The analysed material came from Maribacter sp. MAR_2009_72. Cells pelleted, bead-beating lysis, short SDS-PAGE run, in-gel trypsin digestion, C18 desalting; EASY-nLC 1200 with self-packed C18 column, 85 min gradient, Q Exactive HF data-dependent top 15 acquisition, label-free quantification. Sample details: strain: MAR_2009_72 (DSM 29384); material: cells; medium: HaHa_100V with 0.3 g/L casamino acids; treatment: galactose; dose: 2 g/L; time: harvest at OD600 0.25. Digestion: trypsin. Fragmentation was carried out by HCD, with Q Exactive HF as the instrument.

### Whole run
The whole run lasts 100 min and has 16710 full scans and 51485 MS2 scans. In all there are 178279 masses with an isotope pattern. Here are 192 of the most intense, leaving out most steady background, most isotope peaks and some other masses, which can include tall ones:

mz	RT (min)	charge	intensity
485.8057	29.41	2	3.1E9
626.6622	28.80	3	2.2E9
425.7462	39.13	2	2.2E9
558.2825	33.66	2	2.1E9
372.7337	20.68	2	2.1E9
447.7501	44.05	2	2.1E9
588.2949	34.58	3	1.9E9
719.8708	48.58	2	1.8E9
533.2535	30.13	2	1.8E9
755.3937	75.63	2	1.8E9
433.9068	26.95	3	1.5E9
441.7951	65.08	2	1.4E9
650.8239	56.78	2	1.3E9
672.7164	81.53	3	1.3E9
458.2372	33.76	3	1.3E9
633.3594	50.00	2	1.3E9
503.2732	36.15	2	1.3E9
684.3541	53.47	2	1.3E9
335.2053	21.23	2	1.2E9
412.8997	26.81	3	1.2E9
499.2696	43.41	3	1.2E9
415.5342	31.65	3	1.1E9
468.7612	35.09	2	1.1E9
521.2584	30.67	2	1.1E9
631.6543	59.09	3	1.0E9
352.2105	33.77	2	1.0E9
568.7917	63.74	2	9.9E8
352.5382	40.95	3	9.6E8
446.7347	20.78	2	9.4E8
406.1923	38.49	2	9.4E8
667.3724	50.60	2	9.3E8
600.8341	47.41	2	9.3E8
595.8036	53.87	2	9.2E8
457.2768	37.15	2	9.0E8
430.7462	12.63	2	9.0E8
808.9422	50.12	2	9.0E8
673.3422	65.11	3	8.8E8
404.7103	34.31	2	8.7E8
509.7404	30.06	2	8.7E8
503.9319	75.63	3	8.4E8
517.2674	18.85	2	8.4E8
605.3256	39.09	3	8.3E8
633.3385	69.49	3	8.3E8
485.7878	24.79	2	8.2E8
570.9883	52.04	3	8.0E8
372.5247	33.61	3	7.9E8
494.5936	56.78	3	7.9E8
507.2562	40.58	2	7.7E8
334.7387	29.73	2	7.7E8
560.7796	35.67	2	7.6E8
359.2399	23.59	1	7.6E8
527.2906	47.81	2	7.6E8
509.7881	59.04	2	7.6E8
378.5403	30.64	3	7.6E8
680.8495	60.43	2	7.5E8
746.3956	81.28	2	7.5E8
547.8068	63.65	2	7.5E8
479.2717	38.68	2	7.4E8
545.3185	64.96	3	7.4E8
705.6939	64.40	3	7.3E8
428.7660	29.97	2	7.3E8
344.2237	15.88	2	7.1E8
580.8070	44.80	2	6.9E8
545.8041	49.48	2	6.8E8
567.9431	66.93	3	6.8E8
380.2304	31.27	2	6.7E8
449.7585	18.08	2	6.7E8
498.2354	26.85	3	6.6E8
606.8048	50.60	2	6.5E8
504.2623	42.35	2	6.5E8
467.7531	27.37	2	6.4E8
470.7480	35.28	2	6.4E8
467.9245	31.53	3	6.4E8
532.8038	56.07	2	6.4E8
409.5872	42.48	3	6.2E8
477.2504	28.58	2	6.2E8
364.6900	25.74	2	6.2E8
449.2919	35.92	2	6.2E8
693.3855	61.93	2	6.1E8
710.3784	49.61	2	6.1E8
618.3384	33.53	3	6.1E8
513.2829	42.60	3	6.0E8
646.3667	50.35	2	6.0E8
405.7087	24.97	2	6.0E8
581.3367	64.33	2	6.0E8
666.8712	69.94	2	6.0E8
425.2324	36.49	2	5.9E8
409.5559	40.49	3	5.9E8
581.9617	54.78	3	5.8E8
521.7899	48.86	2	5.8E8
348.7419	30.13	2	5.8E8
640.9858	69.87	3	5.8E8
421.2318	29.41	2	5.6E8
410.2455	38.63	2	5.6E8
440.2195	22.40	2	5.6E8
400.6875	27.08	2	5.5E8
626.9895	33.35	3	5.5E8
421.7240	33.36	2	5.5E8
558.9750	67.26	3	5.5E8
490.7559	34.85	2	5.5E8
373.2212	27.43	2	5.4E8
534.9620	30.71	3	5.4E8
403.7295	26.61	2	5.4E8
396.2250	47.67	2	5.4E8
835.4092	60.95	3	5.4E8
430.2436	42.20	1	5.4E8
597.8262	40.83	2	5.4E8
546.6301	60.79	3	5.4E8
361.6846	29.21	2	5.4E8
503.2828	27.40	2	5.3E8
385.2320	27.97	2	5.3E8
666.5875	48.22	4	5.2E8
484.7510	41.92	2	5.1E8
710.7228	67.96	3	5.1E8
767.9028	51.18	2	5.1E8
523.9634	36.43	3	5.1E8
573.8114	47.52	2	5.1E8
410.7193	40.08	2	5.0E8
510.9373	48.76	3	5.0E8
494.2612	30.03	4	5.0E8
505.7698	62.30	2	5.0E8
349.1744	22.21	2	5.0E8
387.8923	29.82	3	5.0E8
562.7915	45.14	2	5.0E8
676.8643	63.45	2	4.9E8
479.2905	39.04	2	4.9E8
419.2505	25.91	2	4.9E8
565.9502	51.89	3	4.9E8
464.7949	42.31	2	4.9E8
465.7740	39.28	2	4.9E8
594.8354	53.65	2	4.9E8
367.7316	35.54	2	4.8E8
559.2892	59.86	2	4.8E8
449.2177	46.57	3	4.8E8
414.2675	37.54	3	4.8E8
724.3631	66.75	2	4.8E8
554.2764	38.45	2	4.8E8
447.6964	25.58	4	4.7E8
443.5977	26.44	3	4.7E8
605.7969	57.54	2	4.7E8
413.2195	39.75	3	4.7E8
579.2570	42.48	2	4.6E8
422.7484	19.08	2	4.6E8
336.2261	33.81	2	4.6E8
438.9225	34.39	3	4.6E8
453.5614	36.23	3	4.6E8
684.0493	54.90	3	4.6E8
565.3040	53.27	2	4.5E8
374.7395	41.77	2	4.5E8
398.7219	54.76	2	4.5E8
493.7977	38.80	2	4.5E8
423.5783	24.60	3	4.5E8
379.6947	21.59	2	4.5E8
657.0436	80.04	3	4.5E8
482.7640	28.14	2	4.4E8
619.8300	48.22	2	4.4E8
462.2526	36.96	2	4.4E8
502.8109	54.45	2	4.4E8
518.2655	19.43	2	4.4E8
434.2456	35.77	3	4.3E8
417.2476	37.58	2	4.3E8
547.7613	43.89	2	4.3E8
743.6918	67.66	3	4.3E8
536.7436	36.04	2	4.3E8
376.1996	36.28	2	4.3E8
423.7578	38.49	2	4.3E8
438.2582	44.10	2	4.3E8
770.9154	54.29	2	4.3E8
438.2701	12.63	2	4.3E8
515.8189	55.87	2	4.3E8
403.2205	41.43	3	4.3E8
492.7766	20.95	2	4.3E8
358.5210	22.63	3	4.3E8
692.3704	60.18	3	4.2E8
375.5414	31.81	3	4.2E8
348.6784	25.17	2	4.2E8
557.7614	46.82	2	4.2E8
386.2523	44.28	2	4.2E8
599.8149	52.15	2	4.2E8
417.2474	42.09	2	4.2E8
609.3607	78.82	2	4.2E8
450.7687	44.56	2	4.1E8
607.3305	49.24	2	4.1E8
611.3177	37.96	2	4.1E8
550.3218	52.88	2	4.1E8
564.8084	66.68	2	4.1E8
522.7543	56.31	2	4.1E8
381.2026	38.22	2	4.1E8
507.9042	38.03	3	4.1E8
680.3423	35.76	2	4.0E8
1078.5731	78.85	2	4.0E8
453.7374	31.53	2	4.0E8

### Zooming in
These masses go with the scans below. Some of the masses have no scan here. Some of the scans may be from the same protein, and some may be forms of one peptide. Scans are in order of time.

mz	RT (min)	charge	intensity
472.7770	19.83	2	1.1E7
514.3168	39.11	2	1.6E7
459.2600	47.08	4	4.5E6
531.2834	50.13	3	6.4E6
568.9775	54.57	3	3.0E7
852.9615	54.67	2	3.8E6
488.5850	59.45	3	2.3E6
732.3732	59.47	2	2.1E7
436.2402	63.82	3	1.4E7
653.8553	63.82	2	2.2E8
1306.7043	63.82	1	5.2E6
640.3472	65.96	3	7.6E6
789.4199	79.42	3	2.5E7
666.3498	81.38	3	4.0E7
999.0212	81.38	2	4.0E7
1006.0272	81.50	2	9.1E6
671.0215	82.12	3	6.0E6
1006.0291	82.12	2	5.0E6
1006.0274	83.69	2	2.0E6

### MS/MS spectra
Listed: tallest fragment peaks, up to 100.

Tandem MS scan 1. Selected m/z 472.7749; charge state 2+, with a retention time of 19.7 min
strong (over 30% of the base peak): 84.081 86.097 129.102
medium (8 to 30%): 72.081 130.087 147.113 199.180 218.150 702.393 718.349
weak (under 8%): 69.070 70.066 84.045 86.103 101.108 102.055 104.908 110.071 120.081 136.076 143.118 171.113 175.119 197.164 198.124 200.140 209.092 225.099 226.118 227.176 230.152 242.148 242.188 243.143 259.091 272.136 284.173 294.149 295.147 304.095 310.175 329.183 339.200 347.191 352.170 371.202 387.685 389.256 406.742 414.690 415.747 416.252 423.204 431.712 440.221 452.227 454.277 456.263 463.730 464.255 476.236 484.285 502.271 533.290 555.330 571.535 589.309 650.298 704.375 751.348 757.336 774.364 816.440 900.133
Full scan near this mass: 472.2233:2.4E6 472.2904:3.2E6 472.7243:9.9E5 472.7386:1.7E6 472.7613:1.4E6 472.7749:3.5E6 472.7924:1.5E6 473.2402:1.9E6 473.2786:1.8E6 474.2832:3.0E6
Assignments: 147.113 [y1 +K], 218.150 [y2 +A], 347.191 [y3 +E], 476.236 [y4 +E], 589.309 [y5 +I], 702.393 [y6 +L], 816.440 [y7 +N], 243.143 [b2 +KN], 129.102 [y1-H2O], 130.087 [y1-NH3], 200.140 [y2-H2O], 329.183 [y3-H2O], 226.118 [b2-NH3], 339.200 [b3-NH3], 101.108 [a1], 464.255 [parent-NH3^2], 84.045 [imm(E-H2O)], 84.081 [imm(K-NH3)], 86.097 [imm(L/I)], 102.055 [imm(E)]
Possible peptides:
1. KNLIEEAK - 0.98

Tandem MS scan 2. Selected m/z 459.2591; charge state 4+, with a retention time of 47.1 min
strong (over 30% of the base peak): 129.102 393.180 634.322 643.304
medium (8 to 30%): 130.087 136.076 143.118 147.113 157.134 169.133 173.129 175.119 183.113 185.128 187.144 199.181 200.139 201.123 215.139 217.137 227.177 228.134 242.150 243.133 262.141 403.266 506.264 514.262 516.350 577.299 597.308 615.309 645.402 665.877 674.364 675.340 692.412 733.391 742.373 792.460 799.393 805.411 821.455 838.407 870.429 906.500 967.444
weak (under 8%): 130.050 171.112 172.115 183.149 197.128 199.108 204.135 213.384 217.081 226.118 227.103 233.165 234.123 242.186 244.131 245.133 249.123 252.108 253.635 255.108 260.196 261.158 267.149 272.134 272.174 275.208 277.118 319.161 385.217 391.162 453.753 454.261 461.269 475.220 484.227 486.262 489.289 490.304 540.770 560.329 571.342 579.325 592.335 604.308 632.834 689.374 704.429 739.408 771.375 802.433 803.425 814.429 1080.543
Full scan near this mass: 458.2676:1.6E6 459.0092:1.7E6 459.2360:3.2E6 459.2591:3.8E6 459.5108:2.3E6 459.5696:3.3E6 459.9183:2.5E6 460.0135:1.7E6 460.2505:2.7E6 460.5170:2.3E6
Assignments: 147.113 [y1 +K], 275.208 [y2 +K], 403.266 [y4 +GA], 516.350 [y5 +I], 792.460 [y7 +FE], 906.500 [y8 +N], 453.753 [y8^2], 242.186 [b2 +LK], 571.342 [b5 +TDL], 814.429 [b7 +EN], 129.102 [y1-H2O], 130.087 [y1-NH3]
Possible peptides:
1. LKTDLENINFEIGAKK selected as M+1 - 0.90

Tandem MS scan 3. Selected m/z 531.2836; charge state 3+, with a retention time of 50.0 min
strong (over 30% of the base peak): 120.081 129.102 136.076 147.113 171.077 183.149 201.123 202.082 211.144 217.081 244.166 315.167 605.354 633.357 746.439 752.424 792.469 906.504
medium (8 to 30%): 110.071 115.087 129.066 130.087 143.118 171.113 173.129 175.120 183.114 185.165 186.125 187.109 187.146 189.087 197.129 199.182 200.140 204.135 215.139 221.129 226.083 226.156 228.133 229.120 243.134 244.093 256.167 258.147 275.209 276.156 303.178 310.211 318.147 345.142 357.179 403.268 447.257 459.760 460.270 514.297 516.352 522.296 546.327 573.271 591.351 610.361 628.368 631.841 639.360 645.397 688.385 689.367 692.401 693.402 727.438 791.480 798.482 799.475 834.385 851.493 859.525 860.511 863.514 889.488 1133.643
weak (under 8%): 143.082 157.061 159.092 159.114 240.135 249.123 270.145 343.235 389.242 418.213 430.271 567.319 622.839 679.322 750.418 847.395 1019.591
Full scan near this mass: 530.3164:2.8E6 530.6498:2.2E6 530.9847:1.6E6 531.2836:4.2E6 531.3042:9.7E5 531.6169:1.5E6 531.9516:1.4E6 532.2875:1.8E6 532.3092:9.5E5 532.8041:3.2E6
Assignments: 147.113 [y1 +K], 275.209 [y2 +K], 403.268 [y4 +GA], 516.352 [y5 +I], 645.397 [y6 +E], 792.469 [y7 +F], 906.504 [y8 +N], 1019.591 [y9 +I], 1133.643 [y10 +N], 567.319 [y10^2], 631.841 [y11^2 +E], 688.385 [y12^2 +L], 217.081 [b2 +TD], 129.102 [y1-H2O], 130.087 [y1-NH3], 628.368 [y6-NH3], 889.488 [y8-NH3], 622.839 [y11-H2O^2], 189.087 [a2], 357.179 [internal LEN], 120.081 [imm(F)]
Possible peptides:
1. TDLENINFEIGAKK - 0.99
Probably co-isolated: KLTPTSVAVTFSIPK/3 at m/z 530.32, with 244.166 [y2], 343.235 [b3], 591.351 [y5], 692.401 [y6], 727.438 [b7]

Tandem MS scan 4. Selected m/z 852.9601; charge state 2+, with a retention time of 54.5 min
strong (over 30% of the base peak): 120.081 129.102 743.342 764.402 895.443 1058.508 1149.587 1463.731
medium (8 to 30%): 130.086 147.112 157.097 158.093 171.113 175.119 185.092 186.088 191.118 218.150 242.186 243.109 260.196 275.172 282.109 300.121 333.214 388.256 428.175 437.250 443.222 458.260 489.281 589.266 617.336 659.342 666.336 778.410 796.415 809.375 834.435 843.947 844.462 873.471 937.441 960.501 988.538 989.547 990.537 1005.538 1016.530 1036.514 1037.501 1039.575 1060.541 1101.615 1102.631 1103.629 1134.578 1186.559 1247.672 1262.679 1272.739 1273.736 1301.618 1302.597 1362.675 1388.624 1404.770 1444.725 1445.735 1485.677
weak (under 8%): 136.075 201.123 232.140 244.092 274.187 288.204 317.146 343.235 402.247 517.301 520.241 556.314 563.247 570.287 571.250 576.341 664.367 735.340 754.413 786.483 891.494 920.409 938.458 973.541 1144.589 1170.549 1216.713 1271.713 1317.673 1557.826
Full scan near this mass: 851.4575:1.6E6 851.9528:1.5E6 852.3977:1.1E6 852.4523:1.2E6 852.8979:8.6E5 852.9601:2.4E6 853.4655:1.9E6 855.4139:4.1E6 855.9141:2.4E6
Assignments: 147.112 [y1 +K], 218.150 [y2 +A], 275.172 [y3 +G], 388.256 [y4 +I], 517.301 [y5 +E], 664.367 [y6 +F], 778.410 [y7 +N], 891.494 [y8 +I], 1005.538 [y9 +N], 1134.578 [y10 +E], 1247.672 [y11 +L], 1362.675 [y12 +D], 1463.731 [y13 +T], 796.415 [y14^2 +K], 242.186 [b2 +LK], 343.235 [b3 +T], 458.260 [b4 +D], 1317.673 [b11], 659.342 [b11^2], 129.102 [y1-H2O], 130.086 [y1-NH3], 201.123 [y2-NH3], 873.471 [y8-H2O], 437.250 [y8-H2O^2], 1445.735 [y13-H2O], 843.947 [parent-H2O^2], 120.081 [imm(F)]
Possible peptides:
1. LKTDLENINFEIGAK - 0.99

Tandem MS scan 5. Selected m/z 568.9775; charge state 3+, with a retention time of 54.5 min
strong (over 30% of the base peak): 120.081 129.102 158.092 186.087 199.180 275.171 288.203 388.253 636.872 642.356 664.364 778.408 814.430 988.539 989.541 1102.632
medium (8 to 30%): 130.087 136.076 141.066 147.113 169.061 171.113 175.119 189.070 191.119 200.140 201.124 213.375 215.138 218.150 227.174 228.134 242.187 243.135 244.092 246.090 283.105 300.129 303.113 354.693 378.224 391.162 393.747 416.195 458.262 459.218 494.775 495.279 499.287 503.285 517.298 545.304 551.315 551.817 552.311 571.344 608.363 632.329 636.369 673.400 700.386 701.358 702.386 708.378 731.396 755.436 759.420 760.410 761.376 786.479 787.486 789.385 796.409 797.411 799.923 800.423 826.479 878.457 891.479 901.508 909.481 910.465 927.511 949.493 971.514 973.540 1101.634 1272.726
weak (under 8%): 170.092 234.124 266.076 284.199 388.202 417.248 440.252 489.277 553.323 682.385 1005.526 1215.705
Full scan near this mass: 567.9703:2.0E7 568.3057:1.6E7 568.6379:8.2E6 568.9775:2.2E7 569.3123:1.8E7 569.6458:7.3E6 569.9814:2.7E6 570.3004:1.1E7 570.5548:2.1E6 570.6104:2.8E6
The same neutral mass as scan 4, at another charge and at about the same time. Shared peaks include scan 4's y3, y4, y5, y6, y7, y8, y9 and y14^2.
Assignments: 147.113 [y1 +K], 218.150 [y2 +A], 275.171 [y3 +G], 388.253 [y4 +I], 517.298 [y5 +E], 664.364 [y6 +F], 778.408 [y7 +N], 891.479 [y8 +I], 1005.526 [y9 +N], 796.409 [y14^2], 242.187 [b2 +LK], 458.262 [b4 +TD], 571.344 [b5 +L], 700.386 [b6 +E], 814.430 [b7 +N], 927.511 [b8 +I], 129.102 [y1-H2O], 130.087 [y1-NH3], 200.140 [y2-H2O], 201.124 [y2-NH3], 499.287 [y5-H2O], 760.410 [y7-H2O], 761.376 [y7-NH3], 440.252 [b4-H2O], 682.385 [b6-H2O], 797.411 [b7-NH3], 391.162 [internal NFE], 120.081 [imm(F)]
Possible peptides:
1. LKTDLENINFEIGAK - 0.99
Probably co-isolated: NANMGLISDIKQELR/3 at m/z 567.97, with 175.119 [y1], 186.087 [b2], 288.203 [y2], 300.129 [b3], 417.248 [y3], 545.304 [y4], 673.400 [y5], 786.479 [y6], 901.508 [y7], 988.539 [y8]

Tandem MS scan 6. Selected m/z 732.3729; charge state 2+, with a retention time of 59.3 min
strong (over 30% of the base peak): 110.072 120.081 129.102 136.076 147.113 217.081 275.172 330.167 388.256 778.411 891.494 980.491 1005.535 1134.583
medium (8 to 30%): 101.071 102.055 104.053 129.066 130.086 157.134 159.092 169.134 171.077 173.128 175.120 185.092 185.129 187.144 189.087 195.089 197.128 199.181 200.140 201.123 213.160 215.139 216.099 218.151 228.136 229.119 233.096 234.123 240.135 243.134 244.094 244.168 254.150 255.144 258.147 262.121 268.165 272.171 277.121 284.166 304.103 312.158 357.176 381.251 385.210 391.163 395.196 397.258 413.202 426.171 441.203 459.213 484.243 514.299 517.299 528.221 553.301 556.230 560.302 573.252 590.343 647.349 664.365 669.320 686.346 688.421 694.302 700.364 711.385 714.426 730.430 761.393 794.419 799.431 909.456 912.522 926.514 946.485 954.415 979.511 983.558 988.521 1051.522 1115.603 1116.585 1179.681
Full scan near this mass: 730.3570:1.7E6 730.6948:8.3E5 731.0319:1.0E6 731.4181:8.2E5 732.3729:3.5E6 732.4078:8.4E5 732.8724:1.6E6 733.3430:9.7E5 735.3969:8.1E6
Against scan 3, the neutral mass is about 128.10 Da lighter. Shared peaks include scan 3's b2 and y1. Moved by the same mass: scan 3's y4 to 275.172 (y3 here), y5 to 388.256 (y4 here), y6 to 517.299 (y5 here), y7 to 664.365 (y6 here), y8 to 778.411 (y7 here).
Assignments: 147.113 [y1 +K], 218.151 [y2 +A], 275.172 [y3 +G], 388.256 [y4 +I], 517.299 [y5 +E], 664.365 [y6 +F], 778.411 [y7 +N], 891.494 [y8 +I], 1005.535 [y9 +N], 1134.583 [y10 +E], 217.081 [b2 +TD], 330.167 [b3 +L], 459.213 [b4 +E], 573.252 [b5 +N], 129.102 [y1-H2O], 130.086 [y1-NH3], 200.140 [y2-H2O], 201.123 [y2-NH3], 258.147 [y3-NH3], 988.521 [y9-NH3], 312.158 [b3-H2O], 441.203 [b4-H2O], 556.230 [b5-NH3], 189.087 [a2], 357.176 [internal LEN], 391.163 [internal NFE], 102.055 [imm(E)], 120.081 [imm(F)]
Possible peptides:
1. TDLENINFEIGAK - 0.99

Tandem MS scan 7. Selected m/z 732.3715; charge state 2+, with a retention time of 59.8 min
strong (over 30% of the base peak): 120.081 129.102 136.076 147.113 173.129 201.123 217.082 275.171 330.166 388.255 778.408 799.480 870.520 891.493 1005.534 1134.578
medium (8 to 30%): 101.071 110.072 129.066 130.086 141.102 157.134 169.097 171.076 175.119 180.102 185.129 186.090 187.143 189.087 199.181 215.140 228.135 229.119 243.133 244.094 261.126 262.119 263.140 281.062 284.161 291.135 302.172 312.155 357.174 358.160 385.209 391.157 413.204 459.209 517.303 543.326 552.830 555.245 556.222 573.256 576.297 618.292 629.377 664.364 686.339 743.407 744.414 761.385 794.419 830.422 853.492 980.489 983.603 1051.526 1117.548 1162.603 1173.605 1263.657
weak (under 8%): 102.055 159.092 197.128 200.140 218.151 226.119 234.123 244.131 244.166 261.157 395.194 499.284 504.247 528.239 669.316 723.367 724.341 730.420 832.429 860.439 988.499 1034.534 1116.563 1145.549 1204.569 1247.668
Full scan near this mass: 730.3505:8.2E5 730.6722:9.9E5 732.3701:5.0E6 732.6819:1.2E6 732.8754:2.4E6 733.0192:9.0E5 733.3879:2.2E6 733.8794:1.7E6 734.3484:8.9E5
The same precursor as scan 6. Recurring here: scan 6's y3, y4, y5, y6, y7, y8, y9 and y10.
Assignments: 147.113 [y1 +K], 218.151 [y2 +A], 275.171 [y3 +G], 388.255 [y4 +I], 517.303 [y5 +E], 664.364 [y6 +F], 778.408 [y7 +N], 891.493 [y8 +I], 1005.534 [y9 +N], 1134.578 [y10 +E], 1247.668 [y11 +L], 217.082 [b2 +TD], 330.166 [b3 +L], 459.209 [b4 +E], 573.256 [b5 +N], 686.339 [b6 +I], 129.102 [y1-H2O], 130.086 [y1-NH3], 200.140 [y2-H2O], 201.123 [y2-NH3], 499.284 [y5-H2O], 761.385 [y7-NH3], 988.499 [y9-NH3], 1116.563 [y10-H2O], 1117.548 [y10-NH3], 312.155 [b3-H2O], 555.245 [b5-H2O], 556.222 [b5-NH3], 669.316 [b6-NH3], 189.087 [a2], 302.172 [a3], 723.367 [parent-H2O^2], 101.071 [internal GA-CO], 129.066 [internal GA], 215.140 [internal LE-CO], 228.135 [internal NI], 229.119 [internal DL], 234.123 [internal NF-CO], 243.133 [internal LE], 244.094 [internal EN], 262.119 [internal NF], 357.174 [internal LEN], 358.160 [internal DLE], 504.247 [internal INFE], 102.055 [imm(E)], 120.081 [imm(F)]
Possible peptides:
1. TDLENINFEIGAK - 0.99

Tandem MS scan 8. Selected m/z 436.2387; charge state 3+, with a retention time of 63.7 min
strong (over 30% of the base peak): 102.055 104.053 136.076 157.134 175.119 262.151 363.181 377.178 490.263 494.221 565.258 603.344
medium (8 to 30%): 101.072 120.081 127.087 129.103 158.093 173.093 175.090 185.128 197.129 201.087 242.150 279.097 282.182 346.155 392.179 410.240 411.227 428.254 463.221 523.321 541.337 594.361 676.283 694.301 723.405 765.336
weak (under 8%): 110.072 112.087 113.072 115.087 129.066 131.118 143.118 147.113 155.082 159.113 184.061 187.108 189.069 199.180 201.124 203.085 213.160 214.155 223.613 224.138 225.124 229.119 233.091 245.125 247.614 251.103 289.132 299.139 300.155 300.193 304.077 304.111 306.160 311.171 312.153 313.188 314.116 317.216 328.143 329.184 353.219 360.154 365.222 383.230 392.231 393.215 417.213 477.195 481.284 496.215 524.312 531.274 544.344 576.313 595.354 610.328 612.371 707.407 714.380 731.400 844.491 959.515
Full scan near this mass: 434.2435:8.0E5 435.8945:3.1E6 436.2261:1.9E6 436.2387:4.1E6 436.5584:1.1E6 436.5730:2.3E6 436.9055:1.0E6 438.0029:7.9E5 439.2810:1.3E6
Assignments: 175.119 [y1 +R], 262.151 [y2 +S], 377.178 [y3 +D], 490.263 [y4 +I], 603.344 [y5 +L], 731.400 [y6 +Q], 844.491 [y7 +L], 959.515 [y8 +D], 185.128 [b2 +AL], 463.221 [b4 +YD], 158.093 [y1-NH3], 245.125 [y2-NH3], 360.154 [y3-NH3], 714.380 [y6-NH3], 157.134 [a2], 392.179 [internal LYD], 101.072 [imm(Q)], 112.087 [imm(R-NH3)], 136.076 [imm(Y)]
Possible peptides:
1. ALYDLQLIDSR - 0.99
Probably co-isolated: QLSVLAEAMGMR/3 at m/z 435.89, with 242.150 [b2], 306.160 [y2], 329.184 [b3], 363.181 [y3], 428.254 [b4], 494.221 [y4], 541.337 [b5], 565.258 [y5], 612.371 [b6], 694.301 [y6], 765.336 [y7]

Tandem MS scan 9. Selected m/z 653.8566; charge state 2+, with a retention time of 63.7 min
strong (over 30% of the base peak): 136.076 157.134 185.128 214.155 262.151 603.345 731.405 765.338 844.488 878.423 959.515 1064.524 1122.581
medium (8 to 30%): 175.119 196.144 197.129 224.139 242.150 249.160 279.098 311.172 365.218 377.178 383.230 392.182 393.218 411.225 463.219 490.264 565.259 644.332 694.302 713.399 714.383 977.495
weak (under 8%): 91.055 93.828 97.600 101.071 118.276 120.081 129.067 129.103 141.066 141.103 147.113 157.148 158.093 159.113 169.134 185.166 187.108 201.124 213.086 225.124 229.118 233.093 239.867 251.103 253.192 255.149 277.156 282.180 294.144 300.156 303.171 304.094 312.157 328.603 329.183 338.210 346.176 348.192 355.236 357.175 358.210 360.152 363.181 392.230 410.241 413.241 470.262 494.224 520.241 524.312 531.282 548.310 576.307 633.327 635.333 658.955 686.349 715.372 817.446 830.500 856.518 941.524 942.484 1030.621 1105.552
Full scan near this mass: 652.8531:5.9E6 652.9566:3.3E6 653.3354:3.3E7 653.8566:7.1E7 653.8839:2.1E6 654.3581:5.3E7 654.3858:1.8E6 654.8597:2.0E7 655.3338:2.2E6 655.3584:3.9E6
The same neutral mass as scan 8, in a different charge state and at about the same time. Recurring here: that scan's y1, y2, y3, y4, y5, y6, y7 and y8.
Assignments: 175.119 [y1 +R], 262.151 [y2 +S], 377.178 [y3 +D], 490.264 [y4 +I], 603.345 [y5 +L], 731.405 [y6 +Q], 844.488 [y7 +L], 959.515 [y8 +D], 1122.581 [y9 +Y], 185.128 [b2 +AL], 348.192 [b3 +Y], 463.219 [b4 +D], 576.307 [b5 +L], 817.446 [b7 +QL], 158.093 [y1-NH3], 360.152 [y3-NH3], 713.399 [y6-H2O], 714.383 [y6-NH3], 942.484 [y8-NH3], 1105.552 [y9-NH3], 686.349 [b6-H2O], 157.134 [a2], 548.310 [a5], 201.124 [internal DL-CO], 229.118 [internal DL], 249.160 [internal LY-CO], 251.103 [internal YD-CO], 277.156 [internal LY], 279.098 [internal YD], 355.236 [internal LQL], 357.175 [internal DLQ], 392.182 [internal LYD], 470.262 [internal DLQL], 520.241 [internal YDLQ], 101.071 [imm(Q)], 136.076 [imm(Y)]
Possible peptides:
1. ALYDLQLIDSR - 0.99
Probably co-isolated: QLSVLAEAMGMR/2 at m/z 653.34, with 242.150 [b2], 329.183 [b3], 363.181 [y3], 494.224 [y4], 565.259 [y5], 694.302 [y6], 765.338 [y7], 878.423 [y8], 977.495 [y9], 1064.524 [y10]

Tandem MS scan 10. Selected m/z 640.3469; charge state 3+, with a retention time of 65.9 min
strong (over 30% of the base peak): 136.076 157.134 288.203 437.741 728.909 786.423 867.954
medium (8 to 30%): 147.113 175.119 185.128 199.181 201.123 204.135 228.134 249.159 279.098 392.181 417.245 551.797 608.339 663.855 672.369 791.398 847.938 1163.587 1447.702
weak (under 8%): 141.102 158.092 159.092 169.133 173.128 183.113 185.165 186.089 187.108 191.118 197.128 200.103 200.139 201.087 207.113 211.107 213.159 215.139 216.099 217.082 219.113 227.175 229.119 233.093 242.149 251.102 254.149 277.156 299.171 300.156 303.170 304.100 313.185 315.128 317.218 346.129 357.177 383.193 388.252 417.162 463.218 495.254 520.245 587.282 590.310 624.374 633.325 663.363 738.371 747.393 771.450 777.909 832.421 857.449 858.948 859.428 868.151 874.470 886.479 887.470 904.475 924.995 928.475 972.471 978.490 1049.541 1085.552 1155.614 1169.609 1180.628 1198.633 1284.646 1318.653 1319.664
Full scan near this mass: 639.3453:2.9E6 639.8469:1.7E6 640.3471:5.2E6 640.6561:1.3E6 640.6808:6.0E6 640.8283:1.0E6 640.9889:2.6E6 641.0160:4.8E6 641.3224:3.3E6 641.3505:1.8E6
Relative to scan 9, this peptide measures about 612.32 Da heavier. Shared peaks include scan 9's b2, b4 and y1. Moved by the same mass: that scan's y2 to 874.470 (y7 here).
Assignments: 175.119 [y1 +R], 288.203 [y2 +I], 417.245 [y3 +E], 874.470 [y7], 437.741 [y7^2], 495.254 [y8^2 +D], 551.797 [y9^2 +I], 608.339 [y10^2 +L], 672.369 [y11^2 +Q], 728.909 [y12^2 +L], 786.423 [y13^2 +D], 867.954 [y14^2 +Y], 185.128 [b2 +AL], 463.218 [b4 +YD], 158.092 [y1-NH3], 857.449 [y7-NH3], 972.471 [y8-NH3], 1085.552 [y9-NH3], 1198.633 [y10-NH3], 663.363 [y11-H2O^2], 663.855 [y11-NH3^2], 777.909 [y13-NH3^2], 858.948 [y14-H2O^2], 157.134 [a2], 199.181 [internal LI-CO], 201.123 [internal DL-CO], 227.175 [internal LI], 229.119 [internal DL], 242.149 [internal LQ], 249.159 [internal LY-CO], 251.102 [internal YD-CO], 277.156 [internal LY], 279.098 [internal YD], 357.177 [internal DLQ], 392.181 [internal LYD], 136.076 [imm(Y)]
Possible peptides:
1. ALYDLQLIDSRVDEIR - 0.99

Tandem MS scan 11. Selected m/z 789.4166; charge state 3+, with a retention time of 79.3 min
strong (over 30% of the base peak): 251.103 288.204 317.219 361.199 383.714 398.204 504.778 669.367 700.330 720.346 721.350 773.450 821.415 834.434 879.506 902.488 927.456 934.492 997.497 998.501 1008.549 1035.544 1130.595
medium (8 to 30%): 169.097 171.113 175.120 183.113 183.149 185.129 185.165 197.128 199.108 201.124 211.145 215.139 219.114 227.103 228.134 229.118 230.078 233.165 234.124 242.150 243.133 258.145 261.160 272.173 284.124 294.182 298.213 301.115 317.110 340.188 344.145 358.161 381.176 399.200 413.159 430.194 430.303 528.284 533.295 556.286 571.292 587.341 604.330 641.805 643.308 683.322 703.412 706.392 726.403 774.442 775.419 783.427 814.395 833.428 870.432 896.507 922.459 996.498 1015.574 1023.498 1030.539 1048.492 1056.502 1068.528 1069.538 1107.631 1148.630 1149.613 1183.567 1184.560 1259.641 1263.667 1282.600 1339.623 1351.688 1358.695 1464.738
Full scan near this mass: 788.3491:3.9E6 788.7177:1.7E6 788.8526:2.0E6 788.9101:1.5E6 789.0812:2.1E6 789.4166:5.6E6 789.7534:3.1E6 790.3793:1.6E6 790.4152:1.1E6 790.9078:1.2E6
Assignments: 317.219 [y3 +GLK], 430.303 [y4 +L], 902.488 [y8], 1015.574 [y9 +L], 1130.595 [y10 +D], 1259.641 [y11 +E], 1358.695 [y12 +V], 556.286 [b5], 669.367 [b6 +L], 383.714 [b7^2 +P], 879.506 [b8 +L], 1008.549 [b9 +E], 504.778 [b9^2], 1351.688 [b12 +VED], 340.188 [internal ELP], 344.145 [internal VED], 358.161 [internal EVE], 683.322 [internal PLEVED]
Possible peptides:
1. NVRGELPLEVEDLEDEVLGLK - 0.99

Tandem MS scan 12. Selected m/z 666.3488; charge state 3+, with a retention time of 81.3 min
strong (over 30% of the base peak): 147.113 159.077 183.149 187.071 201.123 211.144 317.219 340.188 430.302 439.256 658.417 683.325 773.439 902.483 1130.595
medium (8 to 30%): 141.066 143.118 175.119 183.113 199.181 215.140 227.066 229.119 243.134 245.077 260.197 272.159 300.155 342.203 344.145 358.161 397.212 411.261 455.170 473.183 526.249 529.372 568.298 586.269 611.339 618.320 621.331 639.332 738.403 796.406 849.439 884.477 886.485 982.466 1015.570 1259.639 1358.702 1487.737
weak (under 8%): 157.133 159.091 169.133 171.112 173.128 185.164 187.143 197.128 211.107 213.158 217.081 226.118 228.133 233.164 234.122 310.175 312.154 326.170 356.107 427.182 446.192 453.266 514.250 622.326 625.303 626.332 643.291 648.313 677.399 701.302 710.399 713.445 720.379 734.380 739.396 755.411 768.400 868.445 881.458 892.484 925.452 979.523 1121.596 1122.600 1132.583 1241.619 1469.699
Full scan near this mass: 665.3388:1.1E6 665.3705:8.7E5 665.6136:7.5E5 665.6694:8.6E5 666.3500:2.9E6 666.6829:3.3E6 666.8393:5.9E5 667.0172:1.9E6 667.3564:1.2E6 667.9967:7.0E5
Relative to scan 11, this peptide measures about 369.20 Da lighter. Shared peaks include that scan's y3, y4, y8, y9, y10, y11 and y12. Moved by the same mass: that scan's b6 to 300.155 (b3 here), b9 to 639.332 (b6 here), b12 to 982.466 (b9 here).
Assignments: 147.113 [y1 +K], 260.197 [y2 +L], 317.219 [y3 +G], 430.302 [y4 +L], 529.372 [y5 +V], 658.417 [y6 +E], 773.439 [y7 +D], 902.483 [y8 +E], 1015.570 [y9 +L], 1130.595 [y10 +D], 1259.639 [y11 +E], 1358.702 [y12 +V], 1487.737 [y13 +E], 849.439 [y15^2 +PL], 187.071 [b2 +GE], 300.155 [b3 +L], 397.212 [b4 +P], 639.332 [b6 +LE], 738.403 [b7 +V], 982.466 [b9 +ED], 884.477 [y8-H2O], 1241.619 [y11-H2O], 621.331 [b6-H2O], 159.077 [a2], 272.159 [a3], 611.339 [a6], 143.118 [internal LG-CO], 171.112 [internal LG], 183.149 [internal LP-CO], 185.164 [internal VL-CO], 201.123 [internal EV-CO], 211.107 [internal EV-H2O], 211.144 [internal LP], 213.158 [internal VL], 215.140 [internal EL-CO], 217.081 [internal ED-CO], 227.066 [internal ED-H2O], 229.119 [internal EV], 243.134 [internal EL], 245.077 [internal ED], 340.188 [internal ELP], 342.203 [internal LEV], 344.145 [internal VED], 358.161 [internal EVE], 439.256 [internal PLEV], 568.298 [internal PLEVE], 683.325 [internal PLEVED]
Possible peptides:
1. GELPLEVEDLEDEVLGLK - 0.99

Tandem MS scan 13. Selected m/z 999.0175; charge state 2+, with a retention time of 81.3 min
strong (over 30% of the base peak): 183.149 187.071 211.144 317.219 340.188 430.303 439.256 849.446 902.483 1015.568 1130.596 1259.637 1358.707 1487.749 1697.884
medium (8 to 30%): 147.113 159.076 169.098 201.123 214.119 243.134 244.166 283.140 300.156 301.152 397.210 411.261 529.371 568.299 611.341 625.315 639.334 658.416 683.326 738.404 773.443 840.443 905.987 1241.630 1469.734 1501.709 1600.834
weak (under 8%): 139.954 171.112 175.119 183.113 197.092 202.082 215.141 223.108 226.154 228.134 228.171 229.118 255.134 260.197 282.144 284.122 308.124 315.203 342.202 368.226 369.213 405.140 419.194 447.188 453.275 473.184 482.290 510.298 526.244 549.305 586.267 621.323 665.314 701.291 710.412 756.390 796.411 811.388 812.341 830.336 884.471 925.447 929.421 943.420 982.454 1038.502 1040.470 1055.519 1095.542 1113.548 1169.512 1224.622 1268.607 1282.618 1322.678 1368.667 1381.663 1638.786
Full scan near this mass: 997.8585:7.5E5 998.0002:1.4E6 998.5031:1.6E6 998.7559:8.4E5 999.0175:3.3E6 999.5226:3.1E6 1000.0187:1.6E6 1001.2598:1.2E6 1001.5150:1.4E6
Same neutral mass as scan 12, in a different charge state and at about the same time. Recurring here: that scan's y7, y8, y9, y10, y11, y12, y13 and y15^2.
Assignments: 147.113 [y1 +K], 260.197 [y2 +L], 317.219 [y3 +G], 430.303 [y4 +L], 529.371 [y5 +V], 658.416 [y6 +E], 773.443 [y7 +D], 902.483 [y8 +E], 1015.568 [y9 +L], 1130.596 [y10 +D], 1259.637 [y11 +E], 1358.707 [y12 +V], 1487.749 [y13 +E], 1600.834 [y14 +L], 1697.884 [y15 +P], 849.446 [y15^2], 905.987 [y16^2 +L], 187.071 [b2 +GE], 300.156 [b3 +L], 397.210 [b4 +P], 639.334 [b6 +LE], 738.404 [b7 +V], 884.471 [y8-H2O], 1241.630 [y11-H2O], 1469.734 [y13-H2O], 840.443 [y15-H2O^2], 282.144 [b3-H2O], 621.323 [b6-H2O], 159.076 [a2], 369.213 [a4], 611.341 [a6], 710.412 [a7], 171.112 [internal LG], 183.149 [internal LP-CO], 201.123 [internal EV-CO], 211.144 [internal LP], 215.141 [internal EL-CO], 229.118 [internal EV], 243.134 [internal EL], 340.188 [internal ELP], 342.202 [internal LEV], 439.256 [internal PLEV], 453.275 [internal ELPL], 568.299 [internal PLEVE], 683.326 [internal PLEVED]
Possible peptides:
1. GELPLEVEDLEDEVLGLK - 0.99

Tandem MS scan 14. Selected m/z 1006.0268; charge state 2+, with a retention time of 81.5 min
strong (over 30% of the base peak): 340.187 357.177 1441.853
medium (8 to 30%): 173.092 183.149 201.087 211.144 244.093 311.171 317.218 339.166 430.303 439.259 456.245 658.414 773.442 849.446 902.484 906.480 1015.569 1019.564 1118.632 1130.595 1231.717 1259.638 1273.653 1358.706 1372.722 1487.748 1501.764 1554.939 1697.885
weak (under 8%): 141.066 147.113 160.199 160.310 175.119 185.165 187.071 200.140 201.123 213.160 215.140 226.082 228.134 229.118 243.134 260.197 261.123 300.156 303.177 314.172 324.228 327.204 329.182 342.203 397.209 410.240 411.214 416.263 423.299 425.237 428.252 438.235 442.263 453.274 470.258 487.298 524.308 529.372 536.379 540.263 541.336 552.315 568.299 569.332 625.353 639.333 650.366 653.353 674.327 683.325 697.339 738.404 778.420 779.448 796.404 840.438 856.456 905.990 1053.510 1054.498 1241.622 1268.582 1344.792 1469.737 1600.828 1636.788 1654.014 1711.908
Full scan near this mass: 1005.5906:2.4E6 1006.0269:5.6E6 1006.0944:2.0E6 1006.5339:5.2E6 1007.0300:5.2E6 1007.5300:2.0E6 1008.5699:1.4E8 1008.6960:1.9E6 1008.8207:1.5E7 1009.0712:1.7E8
Assignments: nothing assigned
Possible peptides: none found

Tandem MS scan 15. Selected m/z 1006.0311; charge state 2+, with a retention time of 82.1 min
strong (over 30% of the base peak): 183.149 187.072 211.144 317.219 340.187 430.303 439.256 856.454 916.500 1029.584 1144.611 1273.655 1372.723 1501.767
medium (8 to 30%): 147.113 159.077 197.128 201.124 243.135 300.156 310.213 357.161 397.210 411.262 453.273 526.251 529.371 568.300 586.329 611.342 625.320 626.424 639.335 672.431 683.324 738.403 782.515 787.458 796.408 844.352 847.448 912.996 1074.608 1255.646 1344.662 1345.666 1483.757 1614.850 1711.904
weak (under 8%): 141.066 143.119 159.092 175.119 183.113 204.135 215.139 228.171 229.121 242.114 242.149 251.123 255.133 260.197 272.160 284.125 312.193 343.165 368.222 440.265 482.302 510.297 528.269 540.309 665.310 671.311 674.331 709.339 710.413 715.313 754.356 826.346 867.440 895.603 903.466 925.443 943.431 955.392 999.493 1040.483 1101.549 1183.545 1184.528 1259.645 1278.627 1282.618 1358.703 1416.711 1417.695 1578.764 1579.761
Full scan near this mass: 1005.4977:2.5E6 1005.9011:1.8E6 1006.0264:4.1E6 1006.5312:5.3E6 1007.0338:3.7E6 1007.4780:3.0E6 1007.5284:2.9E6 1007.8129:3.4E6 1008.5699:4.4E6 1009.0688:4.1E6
Relative to scan 12, this peptide measures about 14.02 Da heavier. The peaks in common include scan 12's b4, b6, b7, y1, y2, y3, y4 and y5. Shifted by that mass: scan 12's y6 to 672.431, y7 to 787.458, y8 to 916.500, y9 to 1029.584, y10 to 1144.611.
Assignments: 147.113 [y1 +K], 260.197 [y2 +L], 317.219 [y3 +G], 430.303 [y4 +L], 529.371 [y5 +V], 672.431 [y6 +E(+14.02)], 787.458 [y7 +D], 916.500 [y8 +E], 1029.584 [y9 +L], 1144.611 [y10 +D], 1273.655 [y11 +E], 1372.723 [y12 +V], 1501.767 [y13 +E], 1614.850 [y14 +L], 1711.904 [y15 +P], 856.454 [y15^2], 912.996 [y16^2 +L], 187.072 [b2 +GE], 300.156 [b3 +L], 397.210 [b4 +P], 510.297 [b5 +L], 639.335 [b6 +E], 738.403 [b7 +V], 867.440 [b8 +E], 1255.646 [y11-H2O], 1483.757 [y13-H2O], 847.448 [y15-H2O^2], 159.077 [a2], 272.160 [a3], 611.342 [a6], 710.413 [a7], 183.149 [internal LP-CO], 201.124 [internal EV-CO], 211.144 [internal LP], 215.139 [internal EL-CO], 229.121 [internal EV], 243.135 [internal EL], 340.187 [internal ELP], 439.256 [internal PLEV], 453.273 [internal ELPL], 568.300 [internal PLEVE], 683.324 [internal PLEVED]
Possible peptides:
1. GELPLEVEDLEDE(+14.02)VLGLK - 0.90

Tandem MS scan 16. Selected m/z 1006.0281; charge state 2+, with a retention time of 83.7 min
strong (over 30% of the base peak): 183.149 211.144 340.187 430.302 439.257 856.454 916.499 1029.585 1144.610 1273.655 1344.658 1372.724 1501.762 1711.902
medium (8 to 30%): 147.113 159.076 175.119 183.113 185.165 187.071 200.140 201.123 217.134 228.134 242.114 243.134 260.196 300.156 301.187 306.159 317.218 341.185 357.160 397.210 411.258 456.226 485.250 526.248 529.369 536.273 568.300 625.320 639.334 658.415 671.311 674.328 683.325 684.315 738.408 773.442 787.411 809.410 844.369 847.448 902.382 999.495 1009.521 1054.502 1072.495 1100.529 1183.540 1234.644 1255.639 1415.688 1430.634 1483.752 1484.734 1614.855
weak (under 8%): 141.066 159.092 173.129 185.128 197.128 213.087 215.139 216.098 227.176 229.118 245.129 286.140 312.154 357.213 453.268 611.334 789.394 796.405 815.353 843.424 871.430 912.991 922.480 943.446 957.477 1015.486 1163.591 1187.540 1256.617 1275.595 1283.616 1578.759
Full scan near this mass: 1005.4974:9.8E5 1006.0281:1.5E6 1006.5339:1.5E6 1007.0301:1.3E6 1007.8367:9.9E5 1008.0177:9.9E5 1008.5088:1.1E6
Assignments: nothing assigned
Possible peptides: no peptide assigned

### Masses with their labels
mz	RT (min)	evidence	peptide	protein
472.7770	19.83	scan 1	KNLIEEAK	C4-type zinc ribbon domain-containing protein (A0A1H4JD44)
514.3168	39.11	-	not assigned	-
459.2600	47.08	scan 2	LKTDLENINFEIGAKK selected as M+1	C4-type zinc ribbon domain-containing protein (A0A1H4JD44)
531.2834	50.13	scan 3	TDLENINFEIGAKK	C4-type zinc ribbon domain-containing protein (A0A1H4JD44)
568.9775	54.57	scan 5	LKTDLENINFEIGAK	C4-type zinc ribbon domain-containing protein (A0A1H4JD44)
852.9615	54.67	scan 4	LKTDLENINFEIGAK	C4-type zinc ribbon domain-containing protein (A0A1H4JD44)
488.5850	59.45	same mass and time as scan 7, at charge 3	TDLENINFEIGAK	C4-type zinc ribbon domain-containing protein (A0A1H4JD44)
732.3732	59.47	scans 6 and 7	TDLENINFEIGAK	C4-type zinc ribbon domain-containing protein (A0A1H4JD44)
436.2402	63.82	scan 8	ALYDLQLIDSR	C4-type zinc ribbon domain-containing protein (A0A1H4JD44)
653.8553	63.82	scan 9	ALYDLQLIDSR	C4-type zinc ribbon domain-containing protein (A0A1H4JD44)
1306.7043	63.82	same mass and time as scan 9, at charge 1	ALYDLQLIDSR	C4-type zinc ribbon domain-containing protein (A0A1H4JD44)
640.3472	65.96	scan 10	ALYDLQLIDSRVDEIR	C4-type zinc ribbon domain-containing protein (A0A1H4JD44)
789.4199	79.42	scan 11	NVRGELPLEVEDLEDEVLGLK	C4-type zinc ribbon domain-containing protein (A0A1H4JD44)
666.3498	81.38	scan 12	GELPLEVEDLEDEVLGLK	C4-type zinc ribbon domain-containing protein (A0A1H4JD44)
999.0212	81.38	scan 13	GELPLEVEDLEDEVLGLK	C4-type zinc ribbon domain-containing protein (A0A1H4JD44)
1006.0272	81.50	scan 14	not assigned	-
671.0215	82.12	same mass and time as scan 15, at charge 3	GELPLEVEDLEDE(+14.02)VLGLK	C4-type zinc ribbon domain-containing protein (A0A1H4JD44)
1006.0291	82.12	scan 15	GELPLEVEDLEDE(+14.02)VLGLK	C4-type zinc ribbon domain-containing protein (A0A1H4JD44)
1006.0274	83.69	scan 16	not assigned	-

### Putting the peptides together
- Scans 1, 2, 3, 4, 5, 6, 7, 8, 9, 10, 11, 12, 13 and 15: 9 peptides of C4-type zinc ribbon domain-containing protein (SAMN05192540_0260, A0A1H4JD44, Maribacter dokdonensis). These scans cover residues 15-51 and 57-79 of its 259 residues.